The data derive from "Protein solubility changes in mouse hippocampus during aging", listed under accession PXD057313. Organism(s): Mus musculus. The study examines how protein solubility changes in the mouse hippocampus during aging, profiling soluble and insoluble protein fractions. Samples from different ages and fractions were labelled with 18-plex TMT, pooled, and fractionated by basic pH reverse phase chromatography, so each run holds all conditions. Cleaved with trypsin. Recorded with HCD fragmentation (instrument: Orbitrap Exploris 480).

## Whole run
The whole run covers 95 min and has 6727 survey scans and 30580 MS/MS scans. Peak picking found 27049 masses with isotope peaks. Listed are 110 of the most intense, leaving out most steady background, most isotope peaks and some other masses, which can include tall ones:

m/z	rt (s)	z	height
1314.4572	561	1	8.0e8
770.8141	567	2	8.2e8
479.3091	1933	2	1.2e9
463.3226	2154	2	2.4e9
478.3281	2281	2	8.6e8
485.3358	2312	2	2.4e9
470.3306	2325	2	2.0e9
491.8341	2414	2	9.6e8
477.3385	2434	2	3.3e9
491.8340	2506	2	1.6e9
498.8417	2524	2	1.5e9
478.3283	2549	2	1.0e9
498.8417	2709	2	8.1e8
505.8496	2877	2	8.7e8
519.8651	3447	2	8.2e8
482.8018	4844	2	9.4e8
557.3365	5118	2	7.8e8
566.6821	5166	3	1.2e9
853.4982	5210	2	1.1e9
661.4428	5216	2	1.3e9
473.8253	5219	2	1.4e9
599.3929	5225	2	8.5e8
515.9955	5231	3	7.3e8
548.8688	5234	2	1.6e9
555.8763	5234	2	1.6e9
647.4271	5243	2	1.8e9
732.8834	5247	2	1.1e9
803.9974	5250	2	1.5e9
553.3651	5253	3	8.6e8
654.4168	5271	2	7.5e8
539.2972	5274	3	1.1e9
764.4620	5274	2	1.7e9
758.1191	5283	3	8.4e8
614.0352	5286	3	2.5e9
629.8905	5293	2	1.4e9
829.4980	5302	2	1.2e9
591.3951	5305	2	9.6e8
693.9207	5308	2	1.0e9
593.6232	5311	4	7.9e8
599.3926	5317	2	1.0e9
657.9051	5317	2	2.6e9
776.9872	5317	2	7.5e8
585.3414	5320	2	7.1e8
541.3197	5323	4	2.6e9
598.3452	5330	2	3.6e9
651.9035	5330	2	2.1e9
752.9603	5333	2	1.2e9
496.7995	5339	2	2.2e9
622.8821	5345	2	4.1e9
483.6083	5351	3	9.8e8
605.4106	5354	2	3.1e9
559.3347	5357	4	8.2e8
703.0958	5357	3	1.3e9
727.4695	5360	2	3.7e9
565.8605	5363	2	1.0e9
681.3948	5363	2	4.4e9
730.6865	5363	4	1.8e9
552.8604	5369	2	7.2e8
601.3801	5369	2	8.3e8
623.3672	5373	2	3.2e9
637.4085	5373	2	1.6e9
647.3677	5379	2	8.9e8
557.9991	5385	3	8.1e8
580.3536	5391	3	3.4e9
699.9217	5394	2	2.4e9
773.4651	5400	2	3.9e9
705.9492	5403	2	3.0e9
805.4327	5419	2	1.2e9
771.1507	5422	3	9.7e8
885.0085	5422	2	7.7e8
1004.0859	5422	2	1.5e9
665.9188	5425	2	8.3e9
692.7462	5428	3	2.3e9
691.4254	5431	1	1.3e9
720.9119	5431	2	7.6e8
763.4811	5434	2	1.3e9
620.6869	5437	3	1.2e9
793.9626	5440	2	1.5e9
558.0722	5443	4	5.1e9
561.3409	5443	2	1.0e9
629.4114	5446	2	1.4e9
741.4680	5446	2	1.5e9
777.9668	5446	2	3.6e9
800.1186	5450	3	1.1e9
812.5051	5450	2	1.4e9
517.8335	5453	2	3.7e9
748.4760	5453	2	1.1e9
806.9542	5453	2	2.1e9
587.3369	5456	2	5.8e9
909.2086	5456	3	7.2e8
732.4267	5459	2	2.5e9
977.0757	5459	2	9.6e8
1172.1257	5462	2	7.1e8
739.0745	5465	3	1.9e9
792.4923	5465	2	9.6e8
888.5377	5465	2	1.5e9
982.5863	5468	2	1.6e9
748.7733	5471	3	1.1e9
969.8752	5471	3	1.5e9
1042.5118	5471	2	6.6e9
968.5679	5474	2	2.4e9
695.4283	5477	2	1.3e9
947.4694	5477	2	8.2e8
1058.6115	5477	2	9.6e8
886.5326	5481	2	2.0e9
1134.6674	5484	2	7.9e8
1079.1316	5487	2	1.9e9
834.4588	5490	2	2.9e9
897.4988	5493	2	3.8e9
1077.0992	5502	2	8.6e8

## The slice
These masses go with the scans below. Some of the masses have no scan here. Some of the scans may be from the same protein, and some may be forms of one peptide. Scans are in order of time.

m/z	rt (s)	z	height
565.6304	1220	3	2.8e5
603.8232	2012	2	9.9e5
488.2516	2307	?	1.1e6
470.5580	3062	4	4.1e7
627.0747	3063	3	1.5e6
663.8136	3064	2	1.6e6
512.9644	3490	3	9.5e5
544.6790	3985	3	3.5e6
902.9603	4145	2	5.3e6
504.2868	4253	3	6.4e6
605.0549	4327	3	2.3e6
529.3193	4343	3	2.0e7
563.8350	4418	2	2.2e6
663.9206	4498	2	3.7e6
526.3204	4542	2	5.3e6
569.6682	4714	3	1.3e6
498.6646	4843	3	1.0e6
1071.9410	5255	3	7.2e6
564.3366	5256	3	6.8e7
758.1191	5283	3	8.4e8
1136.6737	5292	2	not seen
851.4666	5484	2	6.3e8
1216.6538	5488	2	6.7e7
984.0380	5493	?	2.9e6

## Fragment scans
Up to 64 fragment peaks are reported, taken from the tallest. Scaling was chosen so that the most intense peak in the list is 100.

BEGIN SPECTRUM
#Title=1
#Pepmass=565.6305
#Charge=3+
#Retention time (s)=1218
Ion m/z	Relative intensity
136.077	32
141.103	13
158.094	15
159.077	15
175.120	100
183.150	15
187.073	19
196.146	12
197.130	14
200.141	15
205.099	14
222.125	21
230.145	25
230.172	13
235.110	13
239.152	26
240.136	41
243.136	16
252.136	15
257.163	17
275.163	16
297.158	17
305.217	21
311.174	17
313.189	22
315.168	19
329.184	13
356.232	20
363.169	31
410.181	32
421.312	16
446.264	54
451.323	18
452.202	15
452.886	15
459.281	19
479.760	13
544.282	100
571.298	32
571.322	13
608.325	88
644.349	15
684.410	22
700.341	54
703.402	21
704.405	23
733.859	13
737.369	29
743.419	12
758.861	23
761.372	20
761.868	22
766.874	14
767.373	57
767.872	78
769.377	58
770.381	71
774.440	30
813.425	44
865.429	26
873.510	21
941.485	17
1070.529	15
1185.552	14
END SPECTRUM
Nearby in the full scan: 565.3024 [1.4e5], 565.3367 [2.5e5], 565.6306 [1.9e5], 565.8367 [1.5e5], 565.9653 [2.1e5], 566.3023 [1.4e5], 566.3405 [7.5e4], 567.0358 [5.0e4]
Top hit: (tmtpro)-STDEQLEEQRR
ID confidence: firm
Other possibilities: n/a
From: Potassium channel tetramerisation domain containing 17 (Kctd17, E0CYQ0)
Assigned peaks:
158.094,y1-NH3+
175.120,y1+
230.145,y3++
305.217,whole tag
459.281,y3+
479.760,y7++
544.282,y8++
571.298,y4-NH3+
608.325,b3+
700.341,y5-NH3+
737.369,b4+
813.425,y6-NH3+
865.429,b5+
941.485,y7-NH3+
1070.529,y8-NH3+
1185.552,y9-NH3+

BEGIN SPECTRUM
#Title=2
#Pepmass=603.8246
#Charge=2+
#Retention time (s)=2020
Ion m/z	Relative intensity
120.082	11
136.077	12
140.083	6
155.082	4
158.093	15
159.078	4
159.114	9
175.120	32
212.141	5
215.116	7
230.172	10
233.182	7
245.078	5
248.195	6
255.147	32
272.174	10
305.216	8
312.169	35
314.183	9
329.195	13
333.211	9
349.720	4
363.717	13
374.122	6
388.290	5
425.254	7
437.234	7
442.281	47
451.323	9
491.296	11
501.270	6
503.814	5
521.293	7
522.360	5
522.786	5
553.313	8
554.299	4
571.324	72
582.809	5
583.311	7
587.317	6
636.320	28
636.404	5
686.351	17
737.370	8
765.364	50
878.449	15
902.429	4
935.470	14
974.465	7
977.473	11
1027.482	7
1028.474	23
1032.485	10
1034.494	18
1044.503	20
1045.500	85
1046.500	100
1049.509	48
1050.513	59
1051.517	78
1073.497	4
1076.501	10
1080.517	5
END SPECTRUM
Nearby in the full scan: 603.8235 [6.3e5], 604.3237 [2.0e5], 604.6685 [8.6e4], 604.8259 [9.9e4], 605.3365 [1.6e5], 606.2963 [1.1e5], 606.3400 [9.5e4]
Top hit: (tmtpro)-SEDELGPR
ID confidence: firm
Other possibilities: n/a
From: Astrotactin-2 (Astn2, Q80Z10)
Assigned peaks:
158.093,y1-NH3+
175.120,y1+
255.147,y2-NH3+
272.174,y2+
305.216,whole tag
312.169,y3-NH3+
329.195,y3+
374.122,internal-EDE
425.254,y4-NH3+
442.281,y4+
521.293,b2+
553.313,y5-H2O+
554.299,y5-NH3+
571.324,y5+
636.320,b3+
686.351,y6+
737.370,a4+
765.364,b4+
878.449,b5+
935.470,b6+

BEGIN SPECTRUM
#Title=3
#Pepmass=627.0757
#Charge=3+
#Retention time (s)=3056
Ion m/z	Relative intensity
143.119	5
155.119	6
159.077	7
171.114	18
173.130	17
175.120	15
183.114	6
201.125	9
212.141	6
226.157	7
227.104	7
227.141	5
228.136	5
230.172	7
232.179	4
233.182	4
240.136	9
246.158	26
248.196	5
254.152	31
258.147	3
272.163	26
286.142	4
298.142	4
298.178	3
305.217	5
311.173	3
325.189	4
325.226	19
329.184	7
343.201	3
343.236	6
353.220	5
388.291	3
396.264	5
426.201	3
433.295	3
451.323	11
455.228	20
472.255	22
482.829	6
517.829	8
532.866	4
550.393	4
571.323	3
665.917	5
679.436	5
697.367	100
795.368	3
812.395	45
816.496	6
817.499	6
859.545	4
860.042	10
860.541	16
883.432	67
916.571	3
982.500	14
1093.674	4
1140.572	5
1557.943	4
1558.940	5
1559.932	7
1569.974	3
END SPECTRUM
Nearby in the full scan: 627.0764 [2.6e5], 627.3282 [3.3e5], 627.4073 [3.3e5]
Top hit: (tmtpro)-QK(tmtpro)VVHEVK(tmtpro)
ID confidence: good
Other possibilities: n/a
From: Protein kinase C gamma type (Prkcg, P63318)
Assigned peaks:
305.217,whole tag
433.295,b2++
451.323,y1+
482.829,b3++
550.393,y2+
679.436,y3+
816.496,y4+

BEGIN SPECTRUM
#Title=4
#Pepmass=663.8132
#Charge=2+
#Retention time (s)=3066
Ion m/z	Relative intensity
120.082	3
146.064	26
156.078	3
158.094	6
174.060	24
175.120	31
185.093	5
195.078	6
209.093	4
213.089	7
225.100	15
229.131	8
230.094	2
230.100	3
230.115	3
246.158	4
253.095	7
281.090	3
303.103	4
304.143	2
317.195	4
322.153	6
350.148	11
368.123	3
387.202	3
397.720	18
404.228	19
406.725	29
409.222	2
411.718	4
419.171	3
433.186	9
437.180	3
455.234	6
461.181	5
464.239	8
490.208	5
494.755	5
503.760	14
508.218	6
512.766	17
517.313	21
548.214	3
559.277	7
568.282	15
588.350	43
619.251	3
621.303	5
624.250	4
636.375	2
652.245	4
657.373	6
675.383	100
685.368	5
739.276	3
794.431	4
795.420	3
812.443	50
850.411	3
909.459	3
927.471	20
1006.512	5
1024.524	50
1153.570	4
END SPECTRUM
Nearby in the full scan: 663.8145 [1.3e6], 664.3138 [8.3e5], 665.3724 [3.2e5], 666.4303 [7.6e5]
Top hit: (ac)-MEPDHSALSAAR
ID confidence: firm
Other possibilities: n/a
From: Isoform 3 of Teneurin-4 (Tenm4, Q3UHK6-3)
Assigned peaks:
146.064,a1+
158.094,y1-NH3+
174.060,b1+
175.120,y1+
185.093,internal-PD-CO
213.089,internal-PD
225.100,internal-HS
229.131,y2-NH3+
230.115,internal-SAA
246.158,y2+
253.095,internal-DH
303.103,b2+
317.195,y3+
350.148,internal-PDH
387.202,y4-NH3+
397.720,y8-H2O++
404.228,y4+
406.725,y8++
409.222,internal-HSAL
437.180,internal-PDHS
455.234,y9-H2O++
464.239,y9++
503.760,y10-H2O++
508.218,internal-PDHSA
512.766,y10++
517.313,y5+
568.282,y11-H2O++
588.350,y6+
621.303,internal-PDHSAL
624.250,a5+
652.245,b5+
657.373,y7-H2O+
675.383,y7+
739.276,b6+
794.431,y8-H2O+
795.420,y8-NH3+
812.443,y8+
909.459,y9-H2O+
927.471,y9+
1006.512,y10-H2O+
1024.524,y10+
1153.570,y11+

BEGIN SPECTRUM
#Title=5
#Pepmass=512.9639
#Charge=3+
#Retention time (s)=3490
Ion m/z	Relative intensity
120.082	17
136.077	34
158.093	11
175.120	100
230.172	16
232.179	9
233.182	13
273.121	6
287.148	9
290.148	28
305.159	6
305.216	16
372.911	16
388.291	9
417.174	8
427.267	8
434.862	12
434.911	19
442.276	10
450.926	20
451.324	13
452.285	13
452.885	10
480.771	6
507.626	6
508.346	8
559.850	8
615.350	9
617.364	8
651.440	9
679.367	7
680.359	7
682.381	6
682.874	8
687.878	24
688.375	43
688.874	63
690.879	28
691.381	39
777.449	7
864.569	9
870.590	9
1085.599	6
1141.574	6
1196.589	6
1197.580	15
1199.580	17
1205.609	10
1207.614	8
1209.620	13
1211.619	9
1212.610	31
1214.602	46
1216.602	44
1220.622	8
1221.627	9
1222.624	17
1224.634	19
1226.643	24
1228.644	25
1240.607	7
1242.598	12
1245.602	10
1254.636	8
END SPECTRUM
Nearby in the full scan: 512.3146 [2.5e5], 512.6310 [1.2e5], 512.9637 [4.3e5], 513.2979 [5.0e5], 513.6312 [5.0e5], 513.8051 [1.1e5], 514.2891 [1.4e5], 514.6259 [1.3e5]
Top hit: (tmtpro)-FYAK(tmtpro)DER
ID confidence: good
Other possibilities: n/a
From: Cytosolic 5'-nucleotidase 1B (Nt5c1b, Q91YE9)
Assigned peaks:
120.082,imm F
136.077,imm Y
158.093,y1-NH3+
175.120,y1+
305.216,whole tag
452.285,b1+
559.850,b4++
615.350,b2+
617.364,b5++
1085.599,y6+

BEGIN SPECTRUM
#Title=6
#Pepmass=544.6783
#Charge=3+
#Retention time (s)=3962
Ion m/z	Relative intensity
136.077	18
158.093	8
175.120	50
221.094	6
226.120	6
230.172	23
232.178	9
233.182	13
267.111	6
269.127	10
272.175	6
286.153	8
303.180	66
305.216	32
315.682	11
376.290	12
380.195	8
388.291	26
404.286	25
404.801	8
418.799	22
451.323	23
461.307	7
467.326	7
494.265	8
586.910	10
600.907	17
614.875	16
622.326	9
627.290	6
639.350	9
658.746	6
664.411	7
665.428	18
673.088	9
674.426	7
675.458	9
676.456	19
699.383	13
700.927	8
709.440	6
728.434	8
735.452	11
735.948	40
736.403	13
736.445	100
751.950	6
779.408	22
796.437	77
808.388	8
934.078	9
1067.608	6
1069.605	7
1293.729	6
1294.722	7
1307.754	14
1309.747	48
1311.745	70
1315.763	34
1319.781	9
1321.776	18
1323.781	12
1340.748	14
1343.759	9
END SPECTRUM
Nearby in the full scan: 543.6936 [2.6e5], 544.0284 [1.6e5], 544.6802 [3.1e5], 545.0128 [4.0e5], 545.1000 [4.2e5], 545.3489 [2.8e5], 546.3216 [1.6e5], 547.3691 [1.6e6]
Top hit: (tmtpro)-VK(tmtpro)PPGLEQR
ID confidence: firm
Other possibilities: n/a
From: Nuclear protein MDM1 (Mdm1, Q9D067)
Assigned peaks:
158.093,y1-NH3+
175.120,y1+
286.153,y2-NH3+
303.180,y2+
305.216,whole tag
376.290,a1+
404.286,b1+
418.799,b2++
467.326,b3++
494.265,internal-PPGLE
600.907,b6++
614.875,y8++
622.326,internal-PPGLEQ
665.428,b7++
699.383,y6+
779.408,y7-NH3+
796.437,y7+

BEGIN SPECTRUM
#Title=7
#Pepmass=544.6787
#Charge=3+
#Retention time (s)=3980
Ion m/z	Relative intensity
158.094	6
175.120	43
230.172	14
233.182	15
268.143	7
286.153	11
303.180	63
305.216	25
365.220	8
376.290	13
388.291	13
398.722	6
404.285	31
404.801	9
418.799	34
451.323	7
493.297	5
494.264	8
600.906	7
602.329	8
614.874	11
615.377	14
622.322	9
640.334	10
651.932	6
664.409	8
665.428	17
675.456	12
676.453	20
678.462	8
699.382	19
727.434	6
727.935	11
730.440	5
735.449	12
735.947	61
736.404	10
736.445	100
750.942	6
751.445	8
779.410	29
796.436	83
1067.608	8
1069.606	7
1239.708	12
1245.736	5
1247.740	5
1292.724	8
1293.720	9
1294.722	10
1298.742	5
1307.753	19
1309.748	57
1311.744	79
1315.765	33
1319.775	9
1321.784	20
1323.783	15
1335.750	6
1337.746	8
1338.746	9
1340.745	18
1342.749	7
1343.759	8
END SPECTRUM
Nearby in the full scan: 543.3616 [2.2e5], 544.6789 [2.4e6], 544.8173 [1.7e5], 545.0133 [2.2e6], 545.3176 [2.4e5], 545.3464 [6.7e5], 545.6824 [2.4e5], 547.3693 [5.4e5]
The same precursor as scan 6 and at about the same time. Recurring here: that scan's b2++, b6++, b7++, y1+, y2+, y6+, y7+ and y8++.
Top hit: (tmtpro)-VK(tmtpro)PPGLEQR
ID confidence: firm
Other possibilities: n/a
From: Nuclear protein MDM1 (Mdm1, Q9D067)
Assigned peaks:
158.094,y1-NH3+
175.120,y1+
286.153,y2-NH3+
303.180,y2+
305.216,whole tag
365.220,internal-PPGL
376.290,a1+
398.722,y7++
404.285,b1+
418.799,b2++
494.264,internal-PPGLE
600.906,b6++
602.329,y5+
614.874,y8++
615.377,y8++ isotope
622.322,internal-PPGLEQ
665.428,b7++
699.382,y6+
779.410,y7-NH3+
796.436,y7+

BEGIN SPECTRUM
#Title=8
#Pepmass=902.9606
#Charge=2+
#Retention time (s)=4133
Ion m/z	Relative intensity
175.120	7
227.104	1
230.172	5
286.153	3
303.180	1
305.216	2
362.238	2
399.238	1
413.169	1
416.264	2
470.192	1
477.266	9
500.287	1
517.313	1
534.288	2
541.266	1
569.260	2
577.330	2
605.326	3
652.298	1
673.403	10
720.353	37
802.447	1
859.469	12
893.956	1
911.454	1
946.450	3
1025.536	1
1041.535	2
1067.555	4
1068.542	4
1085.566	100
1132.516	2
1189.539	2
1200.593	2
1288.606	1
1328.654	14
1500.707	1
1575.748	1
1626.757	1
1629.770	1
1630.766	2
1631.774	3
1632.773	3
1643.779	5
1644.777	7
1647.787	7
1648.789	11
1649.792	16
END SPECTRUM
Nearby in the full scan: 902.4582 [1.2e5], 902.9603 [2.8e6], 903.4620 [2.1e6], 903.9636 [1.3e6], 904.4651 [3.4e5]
Top hit: (tmtpro)-GDGADPEGEGVTLQR
ID confidence: firm
Other possibilities: n/a
From: Large neutral amino acids transporter small subunit 1 (Slc7a5, Q9Z127)
Assigned peaks:
175.120,y1+
227.104,internal-PE
286.153,y2-NH3+
303.180,y2+
305.216,whole tag
362.238,b1+
399.238,y3-NH3+
413.169,internal-ADPE
416.264,y3+
470.192,internal-PEGEG
477.266,b2+
500.287,y4-NH3+
517.313,y4+
534.288,b3+
569.260,internal-PEGEGV
577.330,a4+
605.326,b4+
673.403,y6+
720.353,b5+
802.447,y7+
859.469,y8+
893.956,parent-H2O++
946.450,b7+
1067.555,y10-H2O+
1068.542,y10-NH3+
1085.566,y10+
1132.516,b9+
1189.539,b10+
1200.593,y11+
1288.606,b11+
1328.654,y13+

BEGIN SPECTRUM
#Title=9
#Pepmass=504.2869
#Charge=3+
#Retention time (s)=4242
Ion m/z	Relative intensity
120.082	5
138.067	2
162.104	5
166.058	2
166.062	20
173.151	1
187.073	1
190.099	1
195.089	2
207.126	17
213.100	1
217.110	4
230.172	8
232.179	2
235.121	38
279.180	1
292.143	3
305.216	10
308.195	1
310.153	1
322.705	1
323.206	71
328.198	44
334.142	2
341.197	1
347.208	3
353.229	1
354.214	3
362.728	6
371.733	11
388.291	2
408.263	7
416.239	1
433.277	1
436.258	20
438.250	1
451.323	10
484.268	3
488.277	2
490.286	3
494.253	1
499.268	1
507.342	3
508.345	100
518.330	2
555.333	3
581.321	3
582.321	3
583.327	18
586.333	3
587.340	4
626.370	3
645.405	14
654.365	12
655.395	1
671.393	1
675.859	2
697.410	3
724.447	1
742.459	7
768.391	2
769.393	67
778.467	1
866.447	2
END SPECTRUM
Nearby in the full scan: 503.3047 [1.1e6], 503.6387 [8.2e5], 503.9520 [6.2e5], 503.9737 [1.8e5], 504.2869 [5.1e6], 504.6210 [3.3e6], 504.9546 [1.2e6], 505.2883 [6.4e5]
Top hit: (tmtpro)-MFADPHGK(tmtpro)
ID confidence: firm
Other possibilities: n/a
From: CLIP-associating protein 2 (Clasp2, Q8BRT1)
Assigned peaks:
120.082,imm F
187.073,internal-AD
195.089,internal-HG
207.126,internal-PH-CO
235.121,internal-PH
292.143,internal-PHG
305.216,whole tag
323.206,y3++
334.142,internal-FAD
371.733,y4++
408.263,a1+
436.258,b1+
451.323,y1+
508.345,y2+
555.333,a2+
583.327,b2+
626.370,a3+
645.405,y3+
654.365,b3+
724.447,y4-H2O+
742.459,y4+
769.393,b4+
866.447,b5+

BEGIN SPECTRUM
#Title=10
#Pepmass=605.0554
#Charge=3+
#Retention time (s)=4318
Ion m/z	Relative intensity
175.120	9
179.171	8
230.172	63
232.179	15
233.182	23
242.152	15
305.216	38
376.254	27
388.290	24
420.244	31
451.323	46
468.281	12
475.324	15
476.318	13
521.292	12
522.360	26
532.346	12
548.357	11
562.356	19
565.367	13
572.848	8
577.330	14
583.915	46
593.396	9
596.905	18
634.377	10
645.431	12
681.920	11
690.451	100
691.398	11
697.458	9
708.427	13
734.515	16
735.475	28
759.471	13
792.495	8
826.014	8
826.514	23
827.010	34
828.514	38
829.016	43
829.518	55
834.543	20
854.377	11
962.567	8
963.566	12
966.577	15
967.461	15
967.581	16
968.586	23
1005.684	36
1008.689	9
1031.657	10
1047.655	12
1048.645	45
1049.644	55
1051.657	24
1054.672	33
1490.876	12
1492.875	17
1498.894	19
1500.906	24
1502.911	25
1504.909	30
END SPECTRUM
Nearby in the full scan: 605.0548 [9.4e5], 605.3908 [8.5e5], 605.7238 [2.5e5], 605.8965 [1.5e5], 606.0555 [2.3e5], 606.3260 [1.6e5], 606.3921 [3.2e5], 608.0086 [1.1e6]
Top hit: (tmtpro)-DTLGK(tmtpro)PAAK(tmtpro)
ID confidence: firm
Other possibilities: n/a
From: Protein O-glucosyltransferase 1 (Poglut1, Q8BYB9)
Assigned peaks:
305.216,whole tag
420.244,b1+
451.323,y1+
521.292,b2+
522.360,y2+
562.356,b5++
593.396,y3+
634.377,b3+
681.920,b8++
690.451,y4+
691.398,b4+
697.458,y8++

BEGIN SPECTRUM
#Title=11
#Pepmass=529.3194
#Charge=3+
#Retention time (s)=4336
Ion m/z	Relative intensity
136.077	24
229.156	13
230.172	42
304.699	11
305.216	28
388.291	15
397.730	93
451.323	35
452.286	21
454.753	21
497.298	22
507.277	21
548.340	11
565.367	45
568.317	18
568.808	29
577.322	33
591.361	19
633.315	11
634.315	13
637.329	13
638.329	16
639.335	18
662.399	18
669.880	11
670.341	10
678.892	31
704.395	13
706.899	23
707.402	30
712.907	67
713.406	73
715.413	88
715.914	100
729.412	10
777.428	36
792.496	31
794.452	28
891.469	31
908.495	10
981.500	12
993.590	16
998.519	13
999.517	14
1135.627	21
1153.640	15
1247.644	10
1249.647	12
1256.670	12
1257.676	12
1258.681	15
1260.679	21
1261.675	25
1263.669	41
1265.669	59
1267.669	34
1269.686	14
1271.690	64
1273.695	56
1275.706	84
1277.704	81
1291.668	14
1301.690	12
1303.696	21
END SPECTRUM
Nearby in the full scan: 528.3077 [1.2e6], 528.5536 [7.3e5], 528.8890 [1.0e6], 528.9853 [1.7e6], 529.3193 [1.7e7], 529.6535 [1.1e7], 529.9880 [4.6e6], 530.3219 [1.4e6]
Top hit: (tmtpro)-FRADNLNK(tmtpro)
ID confidence: firm
Other possibilities: n/a
From: Serine--tRNA ligase, cytoplasmic (Sars1, P26638)
Assigned peaks:
304.699,b2++
305.216,whole tag
397.730,b4++
451.323,y1+
452.286,b1+
454.753,b5++
548.340,y2-NH3+
565.367,y2+
568.317,b7++
591.361,b2-NH3+
662.399,b3-NH3+
777.428,b4-NH3+
792.496,y4+
794.452,b4+
891.469,b5-NH3+
908.495,b5+
1135.627,b7+

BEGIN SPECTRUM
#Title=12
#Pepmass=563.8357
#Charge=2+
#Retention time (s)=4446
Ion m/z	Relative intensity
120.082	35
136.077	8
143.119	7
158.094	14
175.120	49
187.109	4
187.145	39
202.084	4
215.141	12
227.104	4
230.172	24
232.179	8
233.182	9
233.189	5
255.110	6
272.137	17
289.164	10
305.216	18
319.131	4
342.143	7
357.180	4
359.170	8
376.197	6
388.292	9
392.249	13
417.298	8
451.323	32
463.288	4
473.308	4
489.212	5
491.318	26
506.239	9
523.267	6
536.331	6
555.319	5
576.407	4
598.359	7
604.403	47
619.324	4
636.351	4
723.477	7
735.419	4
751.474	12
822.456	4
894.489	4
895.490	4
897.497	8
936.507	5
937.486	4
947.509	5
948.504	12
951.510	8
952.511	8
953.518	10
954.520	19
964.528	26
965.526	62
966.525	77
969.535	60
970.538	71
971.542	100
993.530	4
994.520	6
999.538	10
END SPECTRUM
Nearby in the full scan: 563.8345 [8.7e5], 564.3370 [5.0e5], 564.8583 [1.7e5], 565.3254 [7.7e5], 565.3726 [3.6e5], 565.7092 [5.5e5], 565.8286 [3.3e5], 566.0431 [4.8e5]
Top hit: (tmtpro)-SVLFSNR
ID confidence: firm
Other possibilities: n/a
From: Tetratricopeptide repeat protein 1 (Ttc1, Q91Z38)
Assigned peaks:
120.082,imm F
158.094,y1-NH3+
175.120,y1+
272.137,y2-NH3+
289.164,y2+
305.216,whole tag
359.170,y3-NH3+
376.197,y3+
392.249,b1+
473.308,b2-H2O+
491.318,b2+
506.239,y4-NH3+
523.267,y4+
555.319,parent-NH3++
576.407,a3+
604.403,b3+
619.324,y5-NH3+
636.351,y5+
723.477,a4+
735.419,y6+
751.474,b4+

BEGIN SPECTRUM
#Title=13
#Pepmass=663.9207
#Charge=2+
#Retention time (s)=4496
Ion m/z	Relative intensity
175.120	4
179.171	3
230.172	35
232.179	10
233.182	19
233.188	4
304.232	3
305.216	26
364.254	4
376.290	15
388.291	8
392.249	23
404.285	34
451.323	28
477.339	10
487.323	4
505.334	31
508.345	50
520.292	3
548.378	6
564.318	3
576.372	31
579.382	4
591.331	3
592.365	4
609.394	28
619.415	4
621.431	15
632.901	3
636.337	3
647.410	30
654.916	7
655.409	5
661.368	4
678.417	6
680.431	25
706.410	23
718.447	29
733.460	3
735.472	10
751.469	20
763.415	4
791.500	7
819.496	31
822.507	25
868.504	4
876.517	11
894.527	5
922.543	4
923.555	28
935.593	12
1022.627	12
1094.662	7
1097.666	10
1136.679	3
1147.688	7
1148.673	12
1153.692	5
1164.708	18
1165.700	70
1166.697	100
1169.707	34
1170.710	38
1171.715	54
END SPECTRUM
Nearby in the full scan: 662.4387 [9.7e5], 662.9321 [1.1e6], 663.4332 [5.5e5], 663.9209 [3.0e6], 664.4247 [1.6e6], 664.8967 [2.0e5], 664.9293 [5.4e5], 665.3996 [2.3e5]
Top hit: (tmtpro)-SLAAATGK(tmtpro)
ID confidence: firm
Other possibilities: n/a
From: Somatostatin (Sst, P60041)
Assigned peaks:
305.216,whole tag
364.254,a1+
392.249,b1+
451.323,y1+
477.339,a2+
487.323,b2-H2O+
505.334,b2+
508.345,y2+
548.378,a3+
576.372,b3+
592.365,y3-NH3+
609.394,y3+
619.415,a4+
647.410,b4+
654.916,parent-H2O++
655.409,parent-NH3++
680.431,y4+
718.447,b5+
733.460,y5-H2O+
751.469,y5+
791.500,a6+
819.496,b6+
822.507,y6+
876.517,b7+
935.593,y7+

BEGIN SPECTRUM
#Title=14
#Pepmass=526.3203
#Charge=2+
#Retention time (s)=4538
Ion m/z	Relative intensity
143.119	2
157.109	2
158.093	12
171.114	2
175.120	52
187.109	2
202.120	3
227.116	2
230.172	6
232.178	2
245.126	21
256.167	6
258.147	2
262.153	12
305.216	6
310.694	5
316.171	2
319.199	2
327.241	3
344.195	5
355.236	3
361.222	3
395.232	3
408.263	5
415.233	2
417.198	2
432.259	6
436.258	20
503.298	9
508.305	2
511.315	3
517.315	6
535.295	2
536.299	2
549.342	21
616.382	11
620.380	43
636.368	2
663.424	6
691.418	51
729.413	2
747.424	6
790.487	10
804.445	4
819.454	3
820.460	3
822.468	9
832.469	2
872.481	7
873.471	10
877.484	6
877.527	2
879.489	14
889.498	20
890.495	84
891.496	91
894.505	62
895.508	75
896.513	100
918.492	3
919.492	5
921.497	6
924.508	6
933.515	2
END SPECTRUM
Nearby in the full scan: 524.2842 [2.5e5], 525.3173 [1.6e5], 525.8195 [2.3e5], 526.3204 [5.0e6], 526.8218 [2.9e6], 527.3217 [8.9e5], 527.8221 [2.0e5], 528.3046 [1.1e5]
Top hit: (tmtpro)-MLAAVSR
ID confidence: firm
Other possibilities: n/a
From: Pyruvate dehydrogenase E1 component subunit alpha, somatic form, mitochondrial (Pdha1, P35486)
Assigned peaks:
157.109,y1-H2O+
158.093,y1-NH3+
175.120,y1+
245.126,y2-NH3+
256.167,internal-LAA
258.147,internal-AVS
262.153,y2+
305.216,whole tag
344.195,y3-NH3+
355.236,internal-LAAV
361.222,y3+
408.263,a1+
415.233,y4-NH3+
432.259,y4+
436.258,b1+
503.298,y5+
517.315,parent-H2O++
549.342,b2+
616.382,y6+
620.380,b3+
663.424,a4+
691.418,b4+
790.487,b5+
877.527,b6+

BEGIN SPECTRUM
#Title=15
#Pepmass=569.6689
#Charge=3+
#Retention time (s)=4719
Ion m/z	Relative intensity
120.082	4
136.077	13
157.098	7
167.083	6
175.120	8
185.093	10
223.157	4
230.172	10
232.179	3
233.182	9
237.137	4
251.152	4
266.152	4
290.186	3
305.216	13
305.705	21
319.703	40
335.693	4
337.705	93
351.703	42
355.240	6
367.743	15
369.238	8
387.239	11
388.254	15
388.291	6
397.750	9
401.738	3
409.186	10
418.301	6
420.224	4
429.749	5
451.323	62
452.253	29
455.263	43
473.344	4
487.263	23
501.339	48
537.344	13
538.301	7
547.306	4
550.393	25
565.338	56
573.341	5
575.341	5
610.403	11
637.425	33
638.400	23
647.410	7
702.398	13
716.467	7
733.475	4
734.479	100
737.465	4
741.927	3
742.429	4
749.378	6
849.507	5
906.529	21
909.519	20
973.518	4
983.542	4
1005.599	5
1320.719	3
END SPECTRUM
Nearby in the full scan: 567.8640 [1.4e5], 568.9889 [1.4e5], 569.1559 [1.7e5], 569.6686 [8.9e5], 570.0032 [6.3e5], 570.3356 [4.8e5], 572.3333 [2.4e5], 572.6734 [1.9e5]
Top hit: (tmtpro)-M(ox)LHVGDPSVK(tmtpro)
ID confidence: firm
Other possibilities: n/a
From: Plakophilin-2 (Pkp2, Q9CQ73)
Assigned peaks:
157.098,internal-VG
167.083,internal-PS-H2O
185.093,internal-PS
223.157,internal-LH-CO
237.137,internal-HV
251.152,internal-LH
305.216,whole tag
351.703,b3++
367.743,y4++
409.186,internal-HVGD
429.749,b5++
451.323,y1+
452.253,b1+
487.263,b6++
501.339,b2-CH4SO+
537.344,a2+
550.393,y2+
565.338,b2+
637.425,y3+
638.400,b3-CH4SO+
702.398,b3+
716.467,y4-H2O+
734.479,y4+
737.465,b4-CH4SO+
849.507,y5+
906.529,y6+
909.519,b6-CH4SO+
973.518,b6+
1005.599,y7+

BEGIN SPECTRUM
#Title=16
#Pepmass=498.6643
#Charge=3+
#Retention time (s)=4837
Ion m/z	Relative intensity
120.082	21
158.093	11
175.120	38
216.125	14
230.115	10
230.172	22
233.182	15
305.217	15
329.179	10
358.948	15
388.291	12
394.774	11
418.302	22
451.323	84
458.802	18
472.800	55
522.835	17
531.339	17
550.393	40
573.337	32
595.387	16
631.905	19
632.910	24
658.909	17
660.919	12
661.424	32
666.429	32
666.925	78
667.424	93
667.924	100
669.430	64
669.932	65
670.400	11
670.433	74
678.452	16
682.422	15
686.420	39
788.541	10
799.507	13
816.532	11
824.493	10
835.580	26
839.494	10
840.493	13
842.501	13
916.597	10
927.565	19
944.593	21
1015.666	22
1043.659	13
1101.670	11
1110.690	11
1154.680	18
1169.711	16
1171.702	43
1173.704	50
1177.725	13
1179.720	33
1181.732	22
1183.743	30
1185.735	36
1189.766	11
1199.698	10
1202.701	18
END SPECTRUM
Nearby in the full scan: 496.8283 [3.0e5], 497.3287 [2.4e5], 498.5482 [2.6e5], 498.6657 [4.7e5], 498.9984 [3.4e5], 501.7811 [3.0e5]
Top hit: (tmtpro)-REILQVK(tmtpro)
ID confidence: fair
Other possibilities: n/a
From: Delta(14)-sterol reductase LBR (Lbr, Q3U9G9), if the peptide is right
Assigned peaks:
305.217,whole tag
451.323,y1+
472.800,b5++
550.393,y2+
573.337,b2-NH3+
661.424,y3-NH3+
678.452,y3+
686.420,b3-NH3+
788.541,a4+
799.507,b4-NH3+
816.532,b4+
916.597,a5+
927.565,b5-NH3+
944.593,b5+
1015.666,a6+
1043.659,b6+

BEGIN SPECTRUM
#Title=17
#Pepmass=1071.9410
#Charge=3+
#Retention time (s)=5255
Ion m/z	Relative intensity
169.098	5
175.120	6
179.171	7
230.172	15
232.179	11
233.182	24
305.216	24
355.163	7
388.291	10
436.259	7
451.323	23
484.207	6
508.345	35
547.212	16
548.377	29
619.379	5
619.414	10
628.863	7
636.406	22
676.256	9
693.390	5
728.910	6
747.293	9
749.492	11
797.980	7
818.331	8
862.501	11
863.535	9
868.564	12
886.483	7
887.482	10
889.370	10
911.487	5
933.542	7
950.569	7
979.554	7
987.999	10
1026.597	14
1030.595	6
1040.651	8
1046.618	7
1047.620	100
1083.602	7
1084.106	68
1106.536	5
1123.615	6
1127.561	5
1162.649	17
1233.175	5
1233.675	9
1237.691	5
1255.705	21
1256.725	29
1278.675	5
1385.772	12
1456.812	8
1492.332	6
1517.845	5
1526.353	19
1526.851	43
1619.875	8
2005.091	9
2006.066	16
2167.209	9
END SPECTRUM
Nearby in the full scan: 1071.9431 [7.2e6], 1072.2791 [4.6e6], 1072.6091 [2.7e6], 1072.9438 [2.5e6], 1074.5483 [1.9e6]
Top hit: (tmtpro)-MK(tmtpro)TATDEAYK(tmtpro)DPSNLQGK(tmtpro)
ID confidence: firm
Other possibilities: n/a
From: Spectrin alpha chain, non-erythrocytic 1 (Sptan1, P16546)
Assigned peaks:
305.216,whole tag
436.259,b1+
451.323,y1+
508.345,y2+
619.379,y3-NH3+
628.863,b6++
636.406,y3+
693.390,b7++
728.910,b8++
749.492,y4+
797.980,y9++
863.535,y5+
868.564,b2+
933.542,y6-NH3+
950.569,y6+
979.554,y12++
1026.597,b10++
1030.595,y7-NH3+
1040.651,b4+
1047.620,y7+
1084.106,b11++
1162.649,y8+
1233.175,b14++
1233.675,b14++ isotope
1256.725,b6+
1385.772,b7+
1456.812,b8+
1619.875,b9+
2167.209,b11+

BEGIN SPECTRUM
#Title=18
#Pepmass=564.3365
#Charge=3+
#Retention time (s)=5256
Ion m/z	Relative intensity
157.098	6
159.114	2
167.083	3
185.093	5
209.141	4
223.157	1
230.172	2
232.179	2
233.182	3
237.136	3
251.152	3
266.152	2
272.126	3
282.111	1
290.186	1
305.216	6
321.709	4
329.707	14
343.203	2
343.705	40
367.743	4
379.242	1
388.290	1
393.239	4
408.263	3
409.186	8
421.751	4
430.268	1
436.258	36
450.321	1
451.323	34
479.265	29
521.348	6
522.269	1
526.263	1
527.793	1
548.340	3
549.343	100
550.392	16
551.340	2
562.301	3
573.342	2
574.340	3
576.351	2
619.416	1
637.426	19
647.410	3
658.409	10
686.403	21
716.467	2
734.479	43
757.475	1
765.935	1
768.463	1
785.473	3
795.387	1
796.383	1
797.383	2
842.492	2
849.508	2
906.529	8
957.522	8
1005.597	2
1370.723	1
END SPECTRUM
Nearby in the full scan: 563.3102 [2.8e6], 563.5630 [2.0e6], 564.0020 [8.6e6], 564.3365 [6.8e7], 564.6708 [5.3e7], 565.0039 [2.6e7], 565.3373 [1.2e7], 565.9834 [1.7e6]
Relative to scan 15, this peptide measures about 16.00 Da lighter. The peaks in common include that scan's y1+, y2+, y3+, y4+, y4++, y5+, y6+ and y7+. Moved by the same mass, divided by the ion's charge: that scan's b1+ to 436.258, b2+ to 549.343, b3+ to 686.403, b3++ to 343.705, b5++ to 421.751.
Top hit: (tmtpro)-MLHVGDPSVK(tmtpro)
ID confidence: firm
Other possibilities: n/a
From: Plakophilin-2 (Pkp2, Q9CQ73)
Assigned peaks:
157.098,internal-VG
167.083,internal-PS-H2O
185.093,internal-PS
209.141,internal-HV-CO
223.157,internal-LH-CO
237.136,internal-HV
251.152,internal-LH
272.126,internal-VGD
305.216,whole tag
343.705,b3++
367.743,y4++
393.239,b4++
408.263,a1+
409.186,internal-HVGD
421.751,b5++
436.258,b1+
451.323,y1+
479.265,b6++
521.348,a2+
527.793,b7++
549.343,b2+
550.392,y2+
562.301,b8-H2O++
619.416,y3-H2O+
637.426,y3+
658.409,a3+
686.403,b3+
716.467,y4-H2O+
734.479,y4+
757.475,a4+
785.473,b4+
842.492,b5+
849.508,y5+
906.529,y6+
957.522,b6+
1005.597,y7+

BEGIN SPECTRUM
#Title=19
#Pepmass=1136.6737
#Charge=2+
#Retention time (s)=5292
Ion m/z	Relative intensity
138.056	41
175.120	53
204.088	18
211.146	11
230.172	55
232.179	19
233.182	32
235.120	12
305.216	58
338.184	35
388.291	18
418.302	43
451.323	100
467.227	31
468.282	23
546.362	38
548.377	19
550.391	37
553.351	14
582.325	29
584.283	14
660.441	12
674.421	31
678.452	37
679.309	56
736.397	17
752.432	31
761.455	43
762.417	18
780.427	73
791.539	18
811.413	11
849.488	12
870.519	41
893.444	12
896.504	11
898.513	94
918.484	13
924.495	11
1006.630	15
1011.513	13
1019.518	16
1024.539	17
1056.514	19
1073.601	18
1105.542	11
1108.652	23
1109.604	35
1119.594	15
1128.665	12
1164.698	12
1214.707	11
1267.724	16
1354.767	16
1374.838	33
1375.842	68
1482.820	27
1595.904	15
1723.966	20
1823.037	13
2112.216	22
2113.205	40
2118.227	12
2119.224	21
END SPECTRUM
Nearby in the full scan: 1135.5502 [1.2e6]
Top hit: (tmtpro)-LQQSHPLSASQIQVK(tmtpro)
ID confidence: firm
Other possibilities: n/a
From: Spectrin alpha chain, non-erythrocytic 1 (Sptan1, P16546)
Assigned peaks:
305.216,whole tag
418.302,b1+
451.323,y1+
546.362,b2+
550.391,y2+
660.441,y3-H2O+
674.421,b3+
678.452,y3+
761.455,b4+
791.539,y4+
870.519,a5+
898.513,b5+
1006.630,y6+
1108.652,b7+
1164.698,y8+
1374.838,y10+

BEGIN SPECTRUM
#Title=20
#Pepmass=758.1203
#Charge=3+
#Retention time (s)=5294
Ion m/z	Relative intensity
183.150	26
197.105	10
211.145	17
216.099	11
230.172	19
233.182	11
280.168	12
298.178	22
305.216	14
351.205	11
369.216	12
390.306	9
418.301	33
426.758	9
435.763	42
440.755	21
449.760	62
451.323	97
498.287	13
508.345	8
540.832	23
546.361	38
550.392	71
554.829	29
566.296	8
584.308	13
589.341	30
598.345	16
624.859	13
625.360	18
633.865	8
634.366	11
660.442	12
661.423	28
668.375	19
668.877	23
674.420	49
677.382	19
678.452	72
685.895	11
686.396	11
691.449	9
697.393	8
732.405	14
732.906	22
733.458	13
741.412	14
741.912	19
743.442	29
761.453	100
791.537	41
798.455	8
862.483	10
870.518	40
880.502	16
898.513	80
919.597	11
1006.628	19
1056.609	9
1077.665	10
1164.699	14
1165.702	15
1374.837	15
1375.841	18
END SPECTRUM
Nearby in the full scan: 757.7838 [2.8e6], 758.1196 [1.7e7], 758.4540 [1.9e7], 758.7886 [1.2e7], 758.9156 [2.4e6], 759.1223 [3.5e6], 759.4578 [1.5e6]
Same neutral mass as scan 19, in a different charge state and at about the same time. Shared peaks include scan 19's b5+, y1+, y2+, y3+, y4+, y6+, y8+ and y10+.
Top hit: (tmtpro)-LQQSHPLSASQIQVK(tmtpro)
ID confidence: firm
Other possibilities: n/a
From: Spectrin alpha chain, non-erythrocytic 1 (Sptan1, P16546)
Assigned peaks:
183.150,internal-PL-CO
211.145,internal-PL
216.099,internal-QS
280.168,internal-PLS-H2O
298.178,internal-PLS
305.216,whole tag
369.216,internal-PLSA
390.306,a1+
418.301,b1+
440.755,b5-H2O++
449.760,b5++
451.323,y1+
498.287,b6++
546.361,b2+
550.392,y2+
554.829,b7++
584.308,internal-PLSASQ
589.341,b8-H2O++
598.345,b8++
624.859,b9-H2O++
625.360,b9-H2O++ isotope
633.865,b9++
634.366,b9++ isotope
660.442,y3-H2O+
661.423,y3-NH3+
668.375,b10-H2O++
668.877,b10-H2O++ isotope
674.420,b3+
677.382,b10++
678.452,y3+
732.405,b11-H2O++
732.906,b11-H2O++ isotope
733.458,a4+
741.412,b11++
741.912,b11++ isotope
743.442,b4-H2O+
761.453,b4+
791.537,y4+
870.518,a5+
880.502,b5-H2O+
898.513,b5+
919.597,y5+
1006.628,y6+
1077.665,y7+
1164.699,y8+
1165.702,y8+ isotope
1374.837,y10+
1375.841,y10+ isotope

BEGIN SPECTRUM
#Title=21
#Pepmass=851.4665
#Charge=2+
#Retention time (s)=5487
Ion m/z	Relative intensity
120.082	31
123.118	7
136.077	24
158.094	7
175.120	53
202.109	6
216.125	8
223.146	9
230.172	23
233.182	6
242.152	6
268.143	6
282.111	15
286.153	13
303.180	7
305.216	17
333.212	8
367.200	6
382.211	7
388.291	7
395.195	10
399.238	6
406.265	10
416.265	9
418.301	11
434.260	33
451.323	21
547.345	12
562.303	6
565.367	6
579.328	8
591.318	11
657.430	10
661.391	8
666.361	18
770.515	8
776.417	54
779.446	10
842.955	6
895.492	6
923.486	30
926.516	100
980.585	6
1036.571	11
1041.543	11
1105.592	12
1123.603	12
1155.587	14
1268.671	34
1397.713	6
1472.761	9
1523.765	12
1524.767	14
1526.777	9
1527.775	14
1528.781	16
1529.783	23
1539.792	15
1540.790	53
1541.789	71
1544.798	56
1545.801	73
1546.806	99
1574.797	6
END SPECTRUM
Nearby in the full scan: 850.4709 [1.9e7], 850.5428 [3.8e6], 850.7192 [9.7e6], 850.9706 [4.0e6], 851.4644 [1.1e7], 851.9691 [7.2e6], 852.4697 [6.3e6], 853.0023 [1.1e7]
Top hit: (tmtpro)-ELNDFISYLQR
ID confidence: firm
Other possibilities: n/a
From: Protein disulfide-isomerase A3 (Pdia3, P27773)
Assigned peaks:
120.082,imm F
136.077,imm Y
158.094,y1-NH3+
175.120,y1+
242.152,internal-LQ
286.153,y2-NH3+
303.180,y2+
305.216,whole tag
399.238,y3-NH3+
406.265,a1+
416.265,y3+
434.260,b1+
547.345,b2+
562.303,y4-NH3+
579.328,y4+
661.391,b3+
666.361,y5+
776.417,b4+
779.446,y6+
842.955,parent-NH3++
895.492,a5+
923.486,b5+
926.516,y7+
1036.571,b6+
1041.543,y8+
1105.592,b7-H2O+
1123.603,b7+
1155.587,y9+
1268.671,y10+

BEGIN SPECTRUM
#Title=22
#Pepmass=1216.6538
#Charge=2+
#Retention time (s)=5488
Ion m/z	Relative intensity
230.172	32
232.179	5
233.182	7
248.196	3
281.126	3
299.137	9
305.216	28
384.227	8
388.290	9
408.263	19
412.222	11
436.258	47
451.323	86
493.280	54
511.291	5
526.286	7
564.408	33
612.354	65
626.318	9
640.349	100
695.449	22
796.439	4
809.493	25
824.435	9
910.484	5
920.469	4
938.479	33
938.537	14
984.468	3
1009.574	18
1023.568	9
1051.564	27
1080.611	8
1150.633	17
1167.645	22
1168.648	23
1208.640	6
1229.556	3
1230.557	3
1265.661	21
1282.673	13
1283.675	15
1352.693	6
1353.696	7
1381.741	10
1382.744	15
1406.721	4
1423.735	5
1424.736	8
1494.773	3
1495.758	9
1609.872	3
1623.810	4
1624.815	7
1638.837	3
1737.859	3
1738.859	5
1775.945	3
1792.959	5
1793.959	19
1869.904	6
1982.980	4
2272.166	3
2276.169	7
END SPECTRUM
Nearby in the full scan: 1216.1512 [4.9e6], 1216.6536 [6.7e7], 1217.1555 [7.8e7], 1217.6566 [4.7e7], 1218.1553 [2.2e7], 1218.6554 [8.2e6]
Top hit: (tmtpro)-MGFPSNIVDSAAENMIK(tmtpro)
ID confidence: firm
Other possibilities: n/a
From: Succinate--CoA ligase [ADP-forming] subunit beta, mitochondrial (Sucla2, Q9Z2I9)
Assigned peaks:
281.126,internal-PSN-H2O
299.137,internal-PSN
305.216,whole tag
408.263,a1+
412.222,internal-PSNI
436.258,b1+
451.323,y1+
493.280,b2+
511.291,internal-PSNIV
564.408,y2+
612.354,a3+
626.318,internal-PSNIVD
640.349,b3+
695.449,y3+
796.439,a5+
809.493,y4+
824.435,b5+
910.484,a6+
920.469,b6-H2O+
938.479,b6+
938.537,y5+
1009.574,y6+
1023.568,a7+
1051.564,b7+
1080.611,y7+
1150.633,b8+
1167.645,y8+
1168.648,y8+ isotope
1265.661,b9+
1282.673,y9+
1283.675,y9+ isotope
1352.693,b10+
1353.696,b10+ isotope
1381.741,y10+
1382.744,y10+ isotope
1423.735,b11+
1494.773,b12+
1623.810,b13+
1624.815,b13+ isotope
1737.859,b14+
1738.859,b14+ isotope
1792.959,y14+

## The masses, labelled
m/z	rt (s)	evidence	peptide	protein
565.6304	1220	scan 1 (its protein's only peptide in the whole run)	(tmtpro)-STDEQLEEQRR	Kctd17 (rests on one peptide)
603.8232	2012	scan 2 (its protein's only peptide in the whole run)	(tmtpro)-SEDELGPR	Astn2 (rests on one peptide)
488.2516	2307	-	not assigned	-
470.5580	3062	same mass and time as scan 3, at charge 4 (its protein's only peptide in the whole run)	(tmtpro)-QK(tmtpro)VVHEVK(tmtpro)	Prkcg (rests on one peptide)
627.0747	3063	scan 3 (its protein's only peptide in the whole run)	(tmtpro)-QK(tmtpro)VVHEVK(tmtpro)	Prkcg (rests on one peptide)
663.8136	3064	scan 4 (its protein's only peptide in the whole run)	(ac)-MEPDHSALSAAR	Tenm4 (rests on one peptide)
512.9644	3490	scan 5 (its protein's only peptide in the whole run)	(tmtpro)-FYAK(tmtpro)DER	Nt5c1b (rests on one peptide)
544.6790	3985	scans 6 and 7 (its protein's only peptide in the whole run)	(tmtpro)-VK(tmtpro)PPGLEQR	Mdm1 (rests on one peptide)
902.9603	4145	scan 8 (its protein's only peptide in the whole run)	(tmtpro)-GDGADPEGEGVTLQR	Slc7a5 (rests on one peptide)
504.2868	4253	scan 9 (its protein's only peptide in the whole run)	(tmtpro)-MFADPHGK(tmtpro)	Clasp2 (rests on one peptide)
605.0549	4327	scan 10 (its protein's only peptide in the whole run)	(tmtpro)-DTLGK(tmtpro)PAAK(tmtpro)	Poglut1 (rests on one peptide)
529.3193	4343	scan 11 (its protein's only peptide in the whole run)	(tmtpro)-FRADNLNK(tmtpro)	Sars1 (rests on one peptide)
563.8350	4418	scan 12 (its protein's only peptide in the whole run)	(tmtpro)-SVLFSNR	Ttc1 (rests on one peptide)
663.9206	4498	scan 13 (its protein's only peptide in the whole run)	(tmtpro)-SLAAATGK(tmtpro)	Sst (rests on one peptide)
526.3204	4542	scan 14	(tmtpro)-MLAAVSR	Pdha1
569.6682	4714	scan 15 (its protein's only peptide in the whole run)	(tmtpro)-M(ox)LHVGDPSVK(tmtpro)	Pkp2 (rests on one peptide)
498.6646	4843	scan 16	(tmtpro)-REILQVK(tmtpro) (uncertain)	Lbr, if the peptide is right
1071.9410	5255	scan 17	(tmtpro)-MK(tmtpro)TATDEAYK(tmtpro)DPSNLQGK(tmtpro)	Sptan1
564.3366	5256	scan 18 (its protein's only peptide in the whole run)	(tmtpro)-MLHVGDPSVK(tmtpro)	Pkp2 (rests on one peptide)
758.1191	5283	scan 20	(tmtpro)-LQQSHPLSASQIQVK(tmtpro)	Sptan1
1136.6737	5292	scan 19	(tmtpro)-LQQSHPLSASQIQVK(tmtpro)	Sptan1
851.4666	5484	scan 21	(tmtpro)-ELNDFISYLQR	Pdia3
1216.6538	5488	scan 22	(tmtpro)-MGFPSNIVDSAAENMIK(tmtpro)	Sucla2
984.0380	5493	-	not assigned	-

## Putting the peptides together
- Scans 17, 19 and 20: 2 peptides of Spectrin alpha chain, non-erythrocytic 1 (Sptan1, P16546). These scans cover residues 321-335 and 593-610 of its 2472 residues.